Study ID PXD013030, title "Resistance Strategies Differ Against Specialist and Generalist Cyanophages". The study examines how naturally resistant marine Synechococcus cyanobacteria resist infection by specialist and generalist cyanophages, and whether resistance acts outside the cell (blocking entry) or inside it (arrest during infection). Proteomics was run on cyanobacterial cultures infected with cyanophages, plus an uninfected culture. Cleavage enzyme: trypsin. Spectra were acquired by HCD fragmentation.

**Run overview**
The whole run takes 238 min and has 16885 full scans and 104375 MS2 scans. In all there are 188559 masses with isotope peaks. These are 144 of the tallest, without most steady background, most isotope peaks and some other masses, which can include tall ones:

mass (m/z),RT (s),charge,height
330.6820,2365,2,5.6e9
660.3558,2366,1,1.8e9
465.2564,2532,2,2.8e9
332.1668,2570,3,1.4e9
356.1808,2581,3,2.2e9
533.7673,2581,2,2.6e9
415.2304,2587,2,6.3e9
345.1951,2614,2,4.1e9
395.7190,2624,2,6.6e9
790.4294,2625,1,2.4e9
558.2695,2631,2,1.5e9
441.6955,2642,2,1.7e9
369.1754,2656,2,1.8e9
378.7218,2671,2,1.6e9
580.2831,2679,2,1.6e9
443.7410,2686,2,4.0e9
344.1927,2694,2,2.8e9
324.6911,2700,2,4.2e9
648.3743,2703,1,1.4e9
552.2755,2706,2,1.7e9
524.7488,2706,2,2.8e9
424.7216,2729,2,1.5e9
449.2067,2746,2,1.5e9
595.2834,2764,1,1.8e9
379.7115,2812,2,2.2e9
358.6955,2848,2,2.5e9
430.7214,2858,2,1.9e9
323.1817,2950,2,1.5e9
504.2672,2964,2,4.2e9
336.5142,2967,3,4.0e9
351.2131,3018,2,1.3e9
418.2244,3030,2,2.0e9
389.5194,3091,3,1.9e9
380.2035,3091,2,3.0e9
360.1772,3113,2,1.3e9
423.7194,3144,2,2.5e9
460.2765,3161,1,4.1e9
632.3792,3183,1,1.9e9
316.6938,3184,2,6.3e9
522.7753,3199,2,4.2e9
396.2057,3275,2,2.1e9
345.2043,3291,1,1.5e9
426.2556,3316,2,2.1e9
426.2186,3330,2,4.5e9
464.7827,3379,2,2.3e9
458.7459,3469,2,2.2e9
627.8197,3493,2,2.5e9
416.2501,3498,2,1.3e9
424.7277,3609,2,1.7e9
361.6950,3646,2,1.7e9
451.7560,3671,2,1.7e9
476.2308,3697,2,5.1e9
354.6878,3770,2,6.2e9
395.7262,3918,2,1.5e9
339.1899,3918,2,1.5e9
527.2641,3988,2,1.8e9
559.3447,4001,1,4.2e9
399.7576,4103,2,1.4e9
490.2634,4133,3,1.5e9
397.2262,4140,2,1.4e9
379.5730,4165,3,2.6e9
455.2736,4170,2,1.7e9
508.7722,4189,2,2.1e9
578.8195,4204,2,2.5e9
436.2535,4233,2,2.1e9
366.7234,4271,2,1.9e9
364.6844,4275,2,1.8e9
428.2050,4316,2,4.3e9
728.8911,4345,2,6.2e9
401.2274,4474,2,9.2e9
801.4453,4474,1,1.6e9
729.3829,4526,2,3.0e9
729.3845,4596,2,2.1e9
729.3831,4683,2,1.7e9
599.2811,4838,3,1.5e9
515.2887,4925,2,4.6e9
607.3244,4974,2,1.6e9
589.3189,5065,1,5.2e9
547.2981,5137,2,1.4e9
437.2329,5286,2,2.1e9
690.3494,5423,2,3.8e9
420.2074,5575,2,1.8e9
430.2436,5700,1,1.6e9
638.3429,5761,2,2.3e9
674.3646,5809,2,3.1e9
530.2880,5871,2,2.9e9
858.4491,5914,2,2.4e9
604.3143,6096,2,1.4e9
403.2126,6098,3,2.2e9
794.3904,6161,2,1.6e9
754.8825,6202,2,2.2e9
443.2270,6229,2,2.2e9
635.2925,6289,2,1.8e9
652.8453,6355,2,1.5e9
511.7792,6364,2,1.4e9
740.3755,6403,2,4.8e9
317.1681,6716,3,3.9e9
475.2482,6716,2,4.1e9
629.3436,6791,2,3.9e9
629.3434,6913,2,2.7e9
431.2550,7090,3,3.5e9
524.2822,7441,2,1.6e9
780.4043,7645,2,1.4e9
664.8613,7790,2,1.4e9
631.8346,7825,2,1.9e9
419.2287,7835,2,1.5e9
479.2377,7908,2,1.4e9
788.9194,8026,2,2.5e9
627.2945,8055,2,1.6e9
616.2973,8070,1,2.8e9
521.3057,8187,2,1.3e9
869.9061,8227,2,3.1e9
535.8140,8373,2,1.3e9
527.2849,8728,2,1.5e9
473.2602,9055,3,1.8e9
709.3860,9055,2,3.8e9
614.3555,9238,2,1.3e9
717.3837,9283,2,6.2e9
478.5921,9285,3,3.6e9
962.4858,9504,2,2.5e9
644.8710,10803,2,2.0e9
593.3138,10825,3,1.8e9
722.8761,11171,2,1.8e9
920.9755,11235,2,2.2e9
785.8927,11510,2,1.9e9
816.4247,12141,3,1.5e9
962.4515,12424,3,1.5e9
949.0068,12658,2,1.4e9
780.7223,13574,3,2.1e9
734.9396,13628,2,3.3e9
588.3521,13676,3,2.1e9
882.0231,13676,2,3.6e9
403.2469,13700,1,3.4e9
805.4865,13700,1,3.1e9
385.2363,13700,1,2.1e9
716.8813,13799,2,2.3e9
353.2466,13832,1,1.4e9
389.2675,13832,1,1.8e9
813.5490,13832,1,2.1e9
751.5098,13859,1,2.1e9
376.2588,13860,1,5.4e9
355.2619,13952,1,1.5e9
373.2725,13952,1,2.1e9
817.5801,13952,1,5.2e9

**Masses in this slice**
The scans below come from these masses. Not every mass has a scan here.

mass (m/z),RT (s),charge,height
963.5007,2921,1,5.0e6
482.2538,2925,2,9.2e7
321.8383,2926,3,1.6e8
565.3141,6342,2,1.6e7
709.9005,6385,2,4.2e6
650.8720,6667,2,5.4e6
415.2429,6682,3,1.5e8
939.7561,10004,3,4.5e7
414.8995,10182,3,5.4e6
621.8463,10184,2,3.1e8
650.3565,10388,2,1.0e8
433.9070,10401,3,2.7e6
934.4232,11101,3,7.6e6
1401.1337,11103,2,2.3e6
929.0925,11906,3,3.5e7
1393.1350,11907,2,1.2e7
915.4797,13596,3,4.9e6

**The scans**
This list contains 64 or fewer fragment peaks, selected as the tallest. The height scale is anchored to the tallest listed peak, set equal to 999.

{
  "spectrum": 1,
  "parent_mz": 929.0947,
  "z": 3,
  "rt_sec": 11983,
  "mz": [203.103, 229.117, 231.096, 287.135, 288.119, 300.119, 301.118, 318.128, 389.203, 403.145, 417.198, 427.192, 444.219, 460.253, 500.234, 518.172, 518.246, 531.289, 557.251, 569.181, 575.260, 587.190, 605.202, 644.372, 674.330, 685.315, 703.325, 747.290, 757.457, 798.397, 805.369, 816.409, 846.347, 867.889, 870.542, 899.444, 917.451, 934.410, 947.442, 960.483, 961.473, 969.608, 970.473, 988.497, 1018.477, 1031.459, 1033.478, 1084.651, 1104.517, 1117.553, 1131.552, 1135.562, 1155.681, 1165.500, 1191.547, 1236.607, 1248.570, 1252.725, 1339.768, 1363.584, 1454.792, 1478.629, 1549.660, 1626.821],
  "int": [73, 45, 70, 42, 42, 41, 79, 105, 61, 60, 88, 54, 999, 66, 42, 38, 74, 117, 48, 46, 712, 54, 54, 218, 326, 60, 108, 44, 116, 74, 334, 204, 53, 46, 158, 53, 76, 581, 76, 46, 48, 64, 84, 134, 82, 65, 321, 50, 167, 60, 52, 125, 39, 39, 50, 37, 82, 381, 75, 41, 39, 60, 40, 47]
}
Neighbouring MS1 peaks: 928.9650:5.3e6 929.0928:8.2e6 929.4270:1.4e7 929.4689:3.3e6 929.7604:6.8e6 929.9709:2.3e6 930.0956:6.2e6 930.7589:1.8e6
ID: TTDVTGQITAFTADDGSAVEMVMPGDR, 99%
Fragment assignments:
444.219: y4
934.410: y8
805.369: y7
674.330: y6
1033.478: y9
816.409: b8
1104.517: y10
988.497: b10
1135.562: b11
703.325: b7
318.128: b3
417.198: b4
1248.570: y12
917.451: b9
518.246: b5
798.397: b8-H2O
203.103: b2
389.203: a4
685.315: b7-H2O
1478.629: y14
403.145: internal TADD
1117.553: b11-H2O
427.192: y4-NH3
899.444: b9-H2O
1191.547: y11
557.251: b6-H2O
229.117: internal VE
500.234: b5-H2O
288.119: internal TAD
287.135: internal TGQ
300.119: b3-H2O
1363.584: y13
1549.660: y15
1236.607: b12

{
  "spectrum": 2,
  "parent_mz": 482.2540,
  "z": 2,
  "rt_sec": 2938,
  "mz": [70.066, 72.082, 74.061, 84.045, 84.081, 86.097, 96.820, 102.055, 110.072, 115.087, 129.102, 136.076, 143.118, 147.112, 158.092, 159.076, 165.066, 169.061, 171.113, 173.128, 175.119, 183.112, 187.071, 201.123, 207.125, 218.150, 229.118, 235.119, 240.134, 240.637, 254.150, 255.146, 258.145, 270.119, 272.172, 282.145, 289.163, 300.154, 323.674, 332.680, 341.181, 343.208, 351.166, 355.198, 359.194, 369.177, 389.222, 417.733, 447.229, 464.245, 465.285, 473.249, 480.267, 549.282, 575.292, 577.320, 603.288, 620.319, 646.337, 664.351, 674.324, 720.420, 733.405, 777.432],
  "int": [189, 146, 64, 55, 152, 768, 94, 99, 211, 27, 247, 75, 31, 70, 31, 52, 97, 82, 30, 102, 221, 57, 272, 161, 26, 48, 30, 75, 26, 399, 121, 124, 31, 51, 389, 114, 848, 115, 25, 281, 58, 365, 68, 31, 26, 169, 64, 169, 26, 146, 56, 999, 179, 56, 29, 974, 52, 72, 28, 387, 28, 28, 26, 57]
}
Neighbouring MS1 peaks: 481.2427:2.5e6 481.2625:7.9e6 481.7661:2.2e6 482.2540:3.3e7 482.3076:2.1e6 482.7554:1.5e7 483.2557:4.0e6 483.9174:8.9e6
ID: EGLSPHAPR, 99%
Fragment assignments:
473.249: prec-H2O++
577.320: y5
289.163: y5++
86.097: imm. L/I
240.637: y4++
272.172: y2
664.351: y6
343.208: y3
332.680: y6++
187.071: b2
175.119: y1
110.072: imm. H
70.066: imm. P
480.267: y4
369.177: b4-H2O
417.733: y8++
201.123: internal LS
255.146: y2-NH3
300.154: b3
282.145: b3-H2O
173.128: internal LS-CO
102.055: a1
169.061: b2-H2O
235.119: internal PH
389.222: y7++
777.432: y7
183.112: internal LS-H2O
84.045: imm. E-H2O
159.076: a2
603.288: b6-H2O
258.145: internal GLS
355.198: internal GLSP
158.092: y1-NH3
143.118: internal GL-CO
171.113: internal GL
646.337: y6-H2O
674.324: b7-H2O
240.134: internal GLS-H2O
207.125: internal PH-CO
323.674: y6-H2O++

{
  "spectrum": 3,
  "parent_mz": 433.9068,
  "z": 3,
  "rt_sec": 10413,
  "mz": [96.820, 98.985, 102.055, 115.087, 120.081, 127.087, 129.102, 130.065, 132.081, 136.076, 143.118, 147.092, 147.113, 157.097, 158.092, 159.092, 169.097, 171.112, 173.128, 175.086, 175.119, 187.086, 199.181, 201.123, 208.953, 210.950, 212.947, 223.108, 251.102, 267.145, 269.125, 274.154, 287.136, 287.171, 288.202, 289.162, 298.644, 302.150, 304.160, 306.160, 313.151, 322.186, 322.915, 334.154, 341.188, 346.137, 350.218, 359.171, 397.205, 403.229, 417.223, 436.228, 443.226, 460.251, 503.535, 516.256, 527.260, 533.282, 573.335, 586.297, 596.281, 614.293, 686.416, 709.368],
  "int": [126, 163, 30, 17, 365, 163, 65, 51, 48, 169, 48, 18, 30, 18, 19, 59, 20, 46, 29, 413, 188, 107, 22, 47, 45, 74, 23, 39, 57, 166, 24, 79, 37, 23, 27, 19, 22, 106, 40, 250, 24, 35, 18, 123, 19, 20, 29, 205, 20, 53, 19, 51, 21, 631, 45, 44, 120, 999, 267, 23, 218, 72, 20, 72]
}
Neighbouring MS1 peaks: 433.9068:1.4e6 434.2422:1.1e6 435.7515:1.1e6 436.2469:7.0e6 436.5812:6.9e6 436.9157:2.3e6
ID: (+57.02)-PFGPASLLGVER, 75%
Fragment assignments:
460.251: y4
120.081: imm. F
573.335: y5
596.281: b6-H2O
359.171: b3
175.119: y1
127.087: a1
527.260: b5
302.150: b2
274.154: a2
709.368: b7-H2O
614.293: b6
129.102: internal GV-CO
403.229: y3
143.118: internal LG-CO
201.123: internal SL
171.112: internal LG
304.160: y2
287.136: y2-NH3
102.055: imm. E
173.128: internal SL-CO
313.151: internal GPAS
287.171: y5++
586.297: a6
443.226: y4-NH3
169.097: internal PA
686.416: y6
158.092: y1-NH3
157.097: internal GV

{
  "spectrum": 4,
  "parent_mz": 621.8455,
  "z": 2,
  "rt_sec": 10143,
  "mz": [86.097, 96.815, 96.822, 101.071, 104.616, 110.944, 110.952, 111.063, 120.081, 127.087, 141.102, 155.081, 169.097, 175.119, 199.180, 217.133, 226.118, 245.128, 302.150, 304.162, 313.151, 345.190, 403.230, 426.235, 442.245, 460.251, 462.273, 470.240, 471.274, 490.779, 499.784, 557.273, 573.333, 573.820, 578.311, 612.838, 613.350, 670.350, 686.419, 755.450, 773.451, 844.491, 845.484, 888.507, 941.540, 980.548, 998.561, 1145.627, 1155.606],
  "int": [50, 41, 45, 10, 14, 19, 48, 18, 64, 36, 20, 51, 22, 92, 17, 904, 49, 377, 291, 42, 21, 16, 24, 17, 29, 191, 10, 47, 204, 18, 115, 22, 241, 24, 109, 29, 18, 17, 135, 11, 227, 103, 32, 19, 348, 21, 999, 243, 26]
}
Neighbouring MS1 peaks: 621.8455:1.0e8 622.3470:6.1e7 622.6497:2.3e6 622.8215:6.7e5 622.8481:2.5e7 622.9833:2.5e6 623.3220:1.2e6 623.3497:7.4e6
ID: PFGPASLLGVER, 99%
Fragment assignments:
998.561: y10
217.133: a2
245.128: b2
941.540: y9
302.150: b3
1145.627: y11
573.333: y5
773.451: y7
471.274: y9++
460.251: y4
686.419: y6
499.784: y10++
844.491: y8
175.119: y1
120.081: imm. F
155.081: internal GP
86.097: imm. L/I
226.118: internal GPA
470.240: b5
304.162: y2
127.087: internal GP-CO
442.245: y4-H2O
612.838: prec-H2O++
403.230: y3
169.097: internal PA
557.273: b6
313.151: internal GPAS
980.548: y10-H2O
141.102: internal PA-CO
490.779: y10-H2O++
670.350: b7
462.273: y9-H2O++

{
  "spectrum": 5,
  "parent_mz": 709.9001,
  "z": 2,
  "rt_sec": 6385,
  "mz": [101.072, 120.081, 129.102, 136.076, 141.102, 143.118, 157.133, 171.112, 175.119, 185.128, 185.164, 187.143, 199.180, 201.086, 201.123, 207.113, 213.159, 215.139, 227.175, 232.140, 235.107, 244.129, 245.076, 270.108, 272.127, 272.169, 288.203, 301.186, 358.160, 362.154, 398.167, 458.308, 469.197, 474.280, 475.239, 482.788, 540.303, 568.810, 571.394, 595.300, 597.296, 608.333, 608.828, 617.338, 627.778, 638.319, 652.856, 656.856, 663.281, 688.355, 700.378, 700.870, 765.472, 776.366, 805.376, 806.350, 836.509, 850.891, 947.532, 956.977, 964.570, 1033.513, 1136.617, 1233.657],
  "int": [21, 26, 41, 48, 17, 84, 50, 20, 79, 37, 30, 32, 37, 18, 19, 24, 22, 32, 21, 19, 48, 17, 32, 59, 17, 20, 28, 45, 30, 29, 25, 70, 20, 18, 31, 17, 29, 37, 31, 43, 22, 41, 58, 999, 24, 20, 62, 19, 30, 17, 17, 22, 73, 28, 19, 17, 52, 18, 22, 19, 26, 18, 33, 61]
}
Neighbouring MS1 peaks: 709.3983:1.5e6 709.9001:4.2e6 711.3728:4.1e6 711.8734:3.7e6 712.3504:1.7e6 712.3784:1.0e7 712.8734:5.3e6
ID: LAPGDQAGHIGILR as its M+1 isotope, 99%
Fragment assignments:
617.338: y12++
143.118: internal IG-CO
175.119: y1
765.472: y7
458.308: y4
652.856: y13++
270.108: internal PGD
608.828: y12-NH3++
836.509: y8
157.133: a2
608.333: y12-H2O++
185.128: b2
568.810: y11++
199.180: internal IL-CO
1136.617: y11
571.394: y5
540.303: y10++
288.203: y2
964.570: y9
398.167: internal PGDQ
101.072: imm. Q
227.175: internal IL
171.112: internal IG
482.788: y9++

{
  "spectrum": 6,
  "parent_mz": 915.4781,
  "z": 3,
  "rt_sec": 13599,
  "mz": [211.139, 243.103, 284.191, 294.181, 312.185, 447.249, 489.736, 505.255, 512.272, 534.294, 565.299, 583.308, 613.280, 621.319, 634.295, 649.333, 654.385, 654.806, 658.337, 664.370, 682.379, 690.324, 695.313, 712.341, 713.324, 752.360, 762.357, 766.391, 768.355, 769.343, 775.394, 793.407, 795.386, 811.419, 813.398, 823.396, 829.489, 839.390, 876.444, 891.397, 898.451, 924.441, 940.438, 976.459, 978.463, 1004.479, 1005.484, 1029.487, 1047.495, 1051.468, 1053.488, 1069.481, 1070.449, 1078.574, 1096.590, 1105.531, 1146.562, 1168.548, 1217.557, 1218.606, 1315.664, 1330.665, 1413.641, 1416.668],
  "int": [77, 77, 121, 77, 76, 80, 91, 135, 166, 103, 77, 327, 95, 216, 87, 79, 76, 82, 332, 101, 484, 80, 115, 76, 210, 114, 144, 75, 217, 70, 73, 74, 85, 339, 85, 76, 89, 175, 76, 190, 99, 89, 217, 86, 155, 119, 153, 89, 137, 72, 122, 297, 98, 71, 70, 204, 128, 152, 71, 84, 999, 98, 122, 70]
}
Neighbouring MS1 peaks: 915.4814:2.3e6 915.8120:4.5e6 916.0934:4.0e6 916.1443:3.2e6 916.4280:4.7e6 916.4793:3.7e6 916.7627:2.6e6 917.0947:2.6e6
ID: AVIPSLDAESIYAVPLTLEQEGLC(+57.02)R, 85%
Fragment assignments:
1315.664: y11
682.379: internal PLTLEQ
658.337: y11++
1105.531: y9
891.397: y7
762.357: y6
505.255: y4
1004.479: y8
1330.665: b13
613.280: internal PSLDAE
634.295: y5
1218.606: y10
649.333: y11-H2O++
1078.574: b11-H2O
1096.590: b11
Likely co-fragmented peptide: AGNFGPSVWDEGLTFVETAM(+15.99)SSGGSVK, charge 3, m/z 916.09; its peaks: y7 621.319, y8 768.355, y9 839.390, y10 940.438, y11 1069.481, y12 1168.548, y14 1416.668

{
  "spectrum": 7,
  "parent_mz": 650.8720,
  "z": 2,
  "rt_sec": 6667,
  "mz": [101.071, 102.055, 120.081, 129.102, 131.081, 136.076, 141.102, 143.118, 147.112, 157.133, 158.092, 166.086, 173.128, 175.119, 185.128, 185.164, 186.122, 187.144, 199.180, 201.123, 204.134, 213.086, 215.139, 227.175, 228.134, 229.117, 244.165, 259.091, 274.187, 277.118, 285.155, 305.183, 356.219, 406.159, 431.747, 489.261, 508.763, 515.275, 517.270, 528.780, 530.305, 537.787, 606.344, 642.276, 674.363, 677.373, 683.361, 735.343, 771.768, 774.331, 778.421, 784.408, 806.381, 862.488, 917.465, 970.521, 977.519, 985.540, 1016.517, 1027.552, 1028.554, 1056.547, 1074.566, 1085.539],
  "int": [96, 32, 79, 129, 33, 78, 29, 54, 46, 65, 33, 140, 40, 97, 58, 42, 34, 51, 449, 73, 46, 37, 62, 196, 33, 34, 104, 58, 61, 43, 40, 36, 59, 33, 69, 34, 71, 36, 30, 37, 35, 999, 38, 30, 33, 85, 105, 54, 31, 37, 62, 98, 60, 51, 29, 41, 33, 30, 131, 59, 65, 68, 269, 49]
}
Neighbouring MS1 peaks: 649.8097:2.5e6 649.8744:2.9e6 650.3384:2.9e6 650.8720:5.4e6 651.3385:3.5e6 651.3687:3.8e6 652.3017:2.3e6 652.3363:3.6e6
ID: LIPDK(+57.02)ANLGFR, 75%
Fragment assignments:
537.787: y9++
199.180: a2
1074.566: y9
227.175: b2
175.119: y1
677.373: y6
120.081: imm. F
431.747: y7++
1056.547: y9-H2O
862.488: y7
285.155: internal NLG
213.086: internal PD
528.780: y9-H2O++
489.261: y8++
977.519: y8
158.092: y1-NH3
228.134: internal NL

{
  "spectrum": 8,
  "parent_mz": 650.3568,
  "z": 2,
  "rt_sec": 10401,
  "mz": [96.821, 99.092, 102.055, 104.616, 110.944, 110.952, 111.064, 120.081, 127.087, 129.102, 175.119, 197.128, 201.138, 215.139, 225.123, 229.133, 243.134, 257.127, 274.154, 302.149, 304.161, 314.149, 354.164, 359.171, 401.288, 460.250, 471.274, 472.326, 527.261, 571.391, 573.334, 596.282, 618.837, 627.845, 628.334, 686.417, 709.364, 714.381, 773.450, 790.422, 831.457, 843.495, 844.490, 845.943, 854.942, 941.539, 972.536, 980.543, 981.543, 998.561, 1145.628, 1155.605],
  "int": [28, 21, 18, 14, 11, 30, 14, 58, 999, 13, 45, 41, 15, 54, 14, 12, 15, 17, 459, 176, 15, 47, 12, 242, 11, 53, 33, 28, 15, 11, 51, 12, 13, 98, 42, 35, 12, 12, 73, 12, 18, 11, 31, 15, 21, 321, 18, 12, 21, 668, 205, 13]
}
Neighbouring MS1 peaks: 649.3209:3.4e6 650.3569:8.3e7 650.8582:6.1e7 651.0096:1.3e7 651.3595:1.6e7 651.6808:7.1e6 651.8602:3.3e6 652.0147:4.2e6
Against scan 4, this peptide measures about 57.02 Da heavier. The peaks in common include that scan's y5, y6, y7, y8, y9, y9++, y10 and y11. Shifted by that mass: scan 4's b2 to 302.149, b3 to 359.171, b5 to 527.261.
ID: (+57.02)-PFGPASLLGVER, 80%
Fragment assignments:
127.087: a1
998.561: y10
274.154: a2
941.539: y9
359.171: b3
1145.628: y11
302.149: b2
773.450: y7
120.081: imm. F
460.250: y4
573.334: y5
175.119: y1
686.417: y6
471.274: y9++
844.490: y8
981.543: y10-NH3
102.055: imm. E
527.261: b5
304.161: y2
709.364: b7-H2O
596.282: b6-H2O
980.543: y10-H2O

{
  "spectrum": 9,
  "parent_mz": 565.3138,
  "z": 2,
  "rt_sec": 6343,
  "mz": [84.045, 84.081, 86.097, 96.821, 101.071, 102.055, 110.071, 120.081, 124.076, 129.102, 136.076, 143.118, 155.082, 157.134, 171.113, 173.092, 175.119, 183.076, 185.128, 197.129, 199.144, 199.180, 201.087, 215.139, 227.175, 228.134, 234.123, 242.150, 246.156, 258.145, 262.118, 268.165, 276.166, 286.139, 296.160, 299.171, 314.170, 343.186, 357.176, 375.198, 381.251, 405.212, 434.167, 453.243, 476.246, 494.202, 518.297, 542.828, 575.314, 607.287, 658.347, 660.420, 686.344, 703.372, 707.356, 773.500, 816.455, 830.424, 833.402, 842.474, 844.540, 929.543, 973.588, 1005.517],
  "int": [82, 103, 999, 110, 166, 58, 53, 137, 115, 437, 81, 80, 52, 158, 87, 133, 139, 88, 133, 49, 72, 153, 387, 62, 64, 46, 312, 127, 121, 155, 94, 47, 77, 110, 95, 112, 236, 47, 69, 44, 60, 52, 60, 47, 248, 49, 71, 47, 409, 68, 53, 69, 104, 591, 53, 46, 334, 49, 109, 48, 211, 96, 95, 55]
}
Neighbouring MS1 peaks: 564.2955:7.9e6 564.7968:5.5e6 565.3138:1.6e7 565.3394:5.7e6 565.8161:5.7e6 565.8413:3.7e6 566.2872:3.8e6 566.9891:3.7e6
ID: EALLQVTEAR, 99%
Fragment assignments:
86.097: imm. L/I
703.372: y6
575.314: y5
201.087: b2
816.455: y7
476.246: y4
314.170: b3
101.071: imm. Q
157.134: internal AL-CO
199.180: internal LL-CO
175.119: y1
173.092: a2
185.128: internal AL
242.150: internal LQ
246.156: y2
686.344: y6-NH3
929.543: y8
296.160: b3-H2O
183.076: b2-H2O
84.045: imm. E-H2O
227.175: internal LL
102.055: a1
343.186: y6-H2O++
228.134: internal QV
375.198: y3

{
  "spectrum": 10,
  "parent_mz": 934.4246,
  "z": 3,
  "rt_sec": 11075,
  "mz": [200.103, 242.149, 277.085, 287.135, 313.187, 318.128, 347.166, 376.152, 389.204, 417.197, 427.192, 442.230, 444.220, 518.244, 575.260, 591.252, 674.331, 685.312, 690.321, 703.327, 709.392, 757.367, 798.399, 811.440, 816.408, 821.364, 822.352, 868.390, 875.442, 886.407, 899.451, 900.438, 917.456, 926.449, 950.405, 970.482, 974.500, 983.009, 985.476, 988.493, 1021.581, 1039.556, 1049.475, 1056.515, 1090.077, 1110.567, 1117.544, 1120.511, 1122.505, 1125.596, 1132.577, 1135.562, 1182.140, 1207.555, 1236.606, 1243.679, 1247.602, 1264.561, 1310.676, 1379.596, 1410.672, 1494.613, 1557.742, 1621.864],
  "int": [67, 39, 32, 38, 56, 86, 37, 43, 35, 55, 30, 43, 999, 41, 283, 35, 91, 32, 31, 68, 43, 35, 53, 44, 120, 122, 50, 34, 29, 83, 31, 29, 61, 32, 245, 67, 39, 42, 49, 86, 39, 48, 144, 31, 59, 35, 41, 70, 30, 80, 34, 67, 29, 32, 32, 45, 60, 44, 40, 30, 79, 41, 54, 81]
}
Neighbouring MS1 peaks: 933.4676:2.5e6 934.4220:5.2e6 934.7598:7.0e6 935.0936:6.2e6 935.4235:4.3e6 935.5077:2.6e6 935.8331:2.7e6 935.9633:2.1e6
Relative to scan 1, this peptide measures about 15.99 Da heavier. Recurring here: that scan's b7, b8, b9, b10, b11, b12, y4 and y6. Shifted by that mass: that scan's y7 to 821.364, y8 to 950.405, y9 to 1049.475, y10 to 1120.511, y12 to 1264.561.
ID: TTDVTGQITAFTADDGSAVEM(+15.99)VMPGDR, 85% or TTDVTGQITAFTADDGSAVEMVM(+15.99)PGDR, 10%
Fragment assignments for the first candidate:
444.220: y4
950.405: y8
1049.475: y9
821.364: y7
816.408: b8
674.331: y6
988.493: b10
318.128: b3
886.407: y8-CH4SO
1120.511: y10
703.327: b7
970.482: b10-H2O
1135.562: b11
917.456: b9
417.197: b4
798.399: b8-H2O
985.476: y9-CH4SO
1264.561: y12
376.152: internal VEM(+15.99)
518.244: b5
1117.544: b11-H2O
1494.613: y14
242.149: internal QI
287.135: internal TGQ
347.166: y3
389.204: a4
757.367: y7-CH4SO
1236.606: b12
277.085: internal EM(+15.99)
685.312: b7-H2O
1056.515: y10-CH4SO
899.451: b9-H2O
427.192: y4-NH3
1379.596: y13

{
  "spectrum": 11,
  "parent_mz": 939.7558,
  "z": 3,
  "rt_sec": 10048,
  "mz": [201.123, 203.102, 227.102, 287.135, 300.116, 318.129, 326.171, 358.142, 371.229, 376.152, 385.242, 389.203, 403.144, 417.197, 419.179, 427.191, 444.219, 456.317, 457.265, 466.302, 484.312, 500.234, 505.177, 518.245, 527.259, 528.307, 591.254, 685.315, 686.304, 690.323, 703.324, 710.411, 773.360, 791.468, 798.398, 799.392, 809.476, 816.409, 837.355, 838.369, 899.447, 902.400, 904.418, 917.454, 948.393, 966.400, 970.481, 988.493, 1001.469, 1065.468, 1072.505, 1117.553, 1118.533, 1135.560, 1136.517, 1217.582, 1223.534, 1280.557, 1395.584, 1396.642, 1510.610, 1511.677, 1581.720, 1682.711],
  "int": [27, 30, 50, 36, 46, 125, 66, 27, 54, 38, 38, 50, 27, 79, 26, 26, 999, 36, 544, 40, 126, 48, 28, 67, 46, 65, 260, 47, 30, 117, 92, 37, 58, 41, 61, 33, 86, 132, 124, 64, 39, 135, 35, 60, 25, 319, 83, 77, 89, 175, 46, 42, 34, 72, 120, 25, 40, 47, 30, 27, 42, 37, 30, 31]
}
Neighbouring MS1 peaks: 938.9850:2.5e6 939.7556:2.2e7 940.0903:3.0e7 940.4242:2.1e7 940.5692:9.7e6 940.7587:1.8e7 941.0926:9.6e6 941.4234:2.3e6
Relative to scan 10, the neutral mass is about 15.99 Da heavier. The peaks in common include scan 10's b4, b5, b7, b8, b9, b10, b11 and y4. Moved by the same mass: that scan's y6 to 690.323, y7 to 837.355, y8 to 966.400, y9 to 1065.468, y12 to 1280.557.
ID: TTDVTGQITAFTADDGSAVEM(+15.99)VM(+15.99)PGDR, 99%
Fragment assignments:
444.219: y4
966.400: y8
591.254: y5
1065.468: y9
902.400: y8-CH4SO
816.409: b8
318.129: b3
837.355: y7
690.323: y6
703.324: b7
1001.469: y9-CH4SO
970.481: b10-H2O
417.197: b4
988.493: b10
1135.560: b11
518.245: b5
798.398: b8-H2O
917.454: b9
773.360: y7-CH4SO
389.203: a4
500.234: b5-H2O
1280.557: y12
685.315: b7-H2O
300.116: b3-H2O
1072.505: y10-CH4SO
527.259: y5-CH4SO
1510.610: y14
1117.553: b11-H2O
1223.534: y11
899.447: b9-H2O
376.152: internal VEM(+15.99)
287.135: internal TGQ
1118.533: b11-NH3
1395.584: y13
686.304: b7-NH3
203.102: b2
403.144: internal TADD
358.142: internal VEM(+15.99)-H2O
201.123: internal VT
419.179: y7++
427.191: y4-NH3
948.393: y8-H2O

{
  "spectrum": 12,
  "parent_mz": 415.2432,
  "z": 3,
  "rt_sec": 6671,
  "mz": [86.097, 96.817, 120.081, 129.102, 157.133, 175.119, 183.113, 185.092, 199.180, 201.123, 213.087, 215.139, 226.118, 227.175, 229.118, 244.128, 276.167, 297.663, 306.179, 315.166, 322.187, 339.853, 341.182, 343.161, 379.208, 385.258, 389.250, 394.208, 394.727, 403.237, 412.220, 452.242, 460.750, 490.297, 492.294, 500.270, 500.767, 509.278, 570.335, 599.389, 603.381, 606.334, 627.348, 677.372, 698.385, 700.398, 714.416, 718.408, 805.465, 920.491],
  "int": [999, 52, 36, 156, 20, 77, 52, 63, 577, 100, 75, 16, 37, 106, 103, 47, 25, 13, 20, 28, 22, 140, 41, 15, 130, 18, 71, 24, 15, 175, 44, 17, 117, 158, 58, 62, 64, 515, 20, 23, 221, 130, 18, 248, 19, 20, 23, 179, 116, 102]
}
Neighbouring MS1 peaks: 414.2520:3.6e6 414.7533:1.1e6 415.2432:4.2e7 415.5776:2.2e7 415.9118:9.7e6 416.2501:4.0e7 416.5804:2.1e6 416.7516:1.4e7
ID: LIPDKANLGFR, 99%
Fragment assignments:
86.097: imm. L/I
199.180: a2
509.278: y9++
677.372: y6
403.237: y7++
339.853: y9+++
379.208: y3
606.334: y5
460.750: y8++
805.465: y7
227.175: b2
920.491: y8
175.119: y1
213.087: internal PD
500.767: y9-NH3++
185.092: internal PD-CO
500.270: y9-H2O++
492.294: y4
244.128: internal DK
412.220: internal PDKA
341.182: internal PDK
120.081: imm. F
315.166: internal DKA
322.187: y2
452.242: y8-NH3++
394.727: y7-NH3++

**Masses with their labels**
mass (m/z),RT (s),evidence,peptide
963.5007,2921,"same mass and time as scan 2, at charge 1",EGLSPHAPR
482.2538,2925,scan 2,EGLSPHAPR
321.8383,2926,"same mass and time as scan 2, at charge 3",EGLSPHAPR
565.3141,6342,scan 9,EALLQVTEAR
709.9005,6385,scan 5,LAPGDQAGHIGILR as its M+1 isotope
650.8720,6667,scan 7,LIPDK(+57.02)ANLGFR (uncertain)
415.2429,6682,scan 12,LIPDKANLGFR
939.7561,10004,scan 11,TTDVTGQITAFTADDGSAVEM(+15.99)VM(+15.99)PGDR
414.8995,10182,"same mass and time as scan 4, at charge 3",PFGPASLLGVER
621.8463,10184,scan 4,PFGPASLLGVER
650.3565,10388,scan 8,(+57.02)-PFGPASLLGVER (uncertain)
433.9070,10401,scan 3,(+57.02)-PFGPASLLGVER (uncertain)
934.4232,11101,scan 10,TTDVTGQITAFTADDGSAVEM(+15.99)VMPGDR (site uncertain)
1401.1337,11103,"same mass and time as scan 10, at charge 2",TTDVTGQITAFTADDGSAVEM(+15.99)VMPGDR (site uncertain)
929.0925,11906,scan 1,TTDVTGQITAFTADDGSAVEMVMPGDR
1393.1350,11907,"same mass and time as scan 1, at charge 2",TTDVTGQITAFTADDGSAVEMVMPGDR
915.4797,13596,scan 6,AVIPSLDAESIYAVPLTLEQEGLC(+57.02)R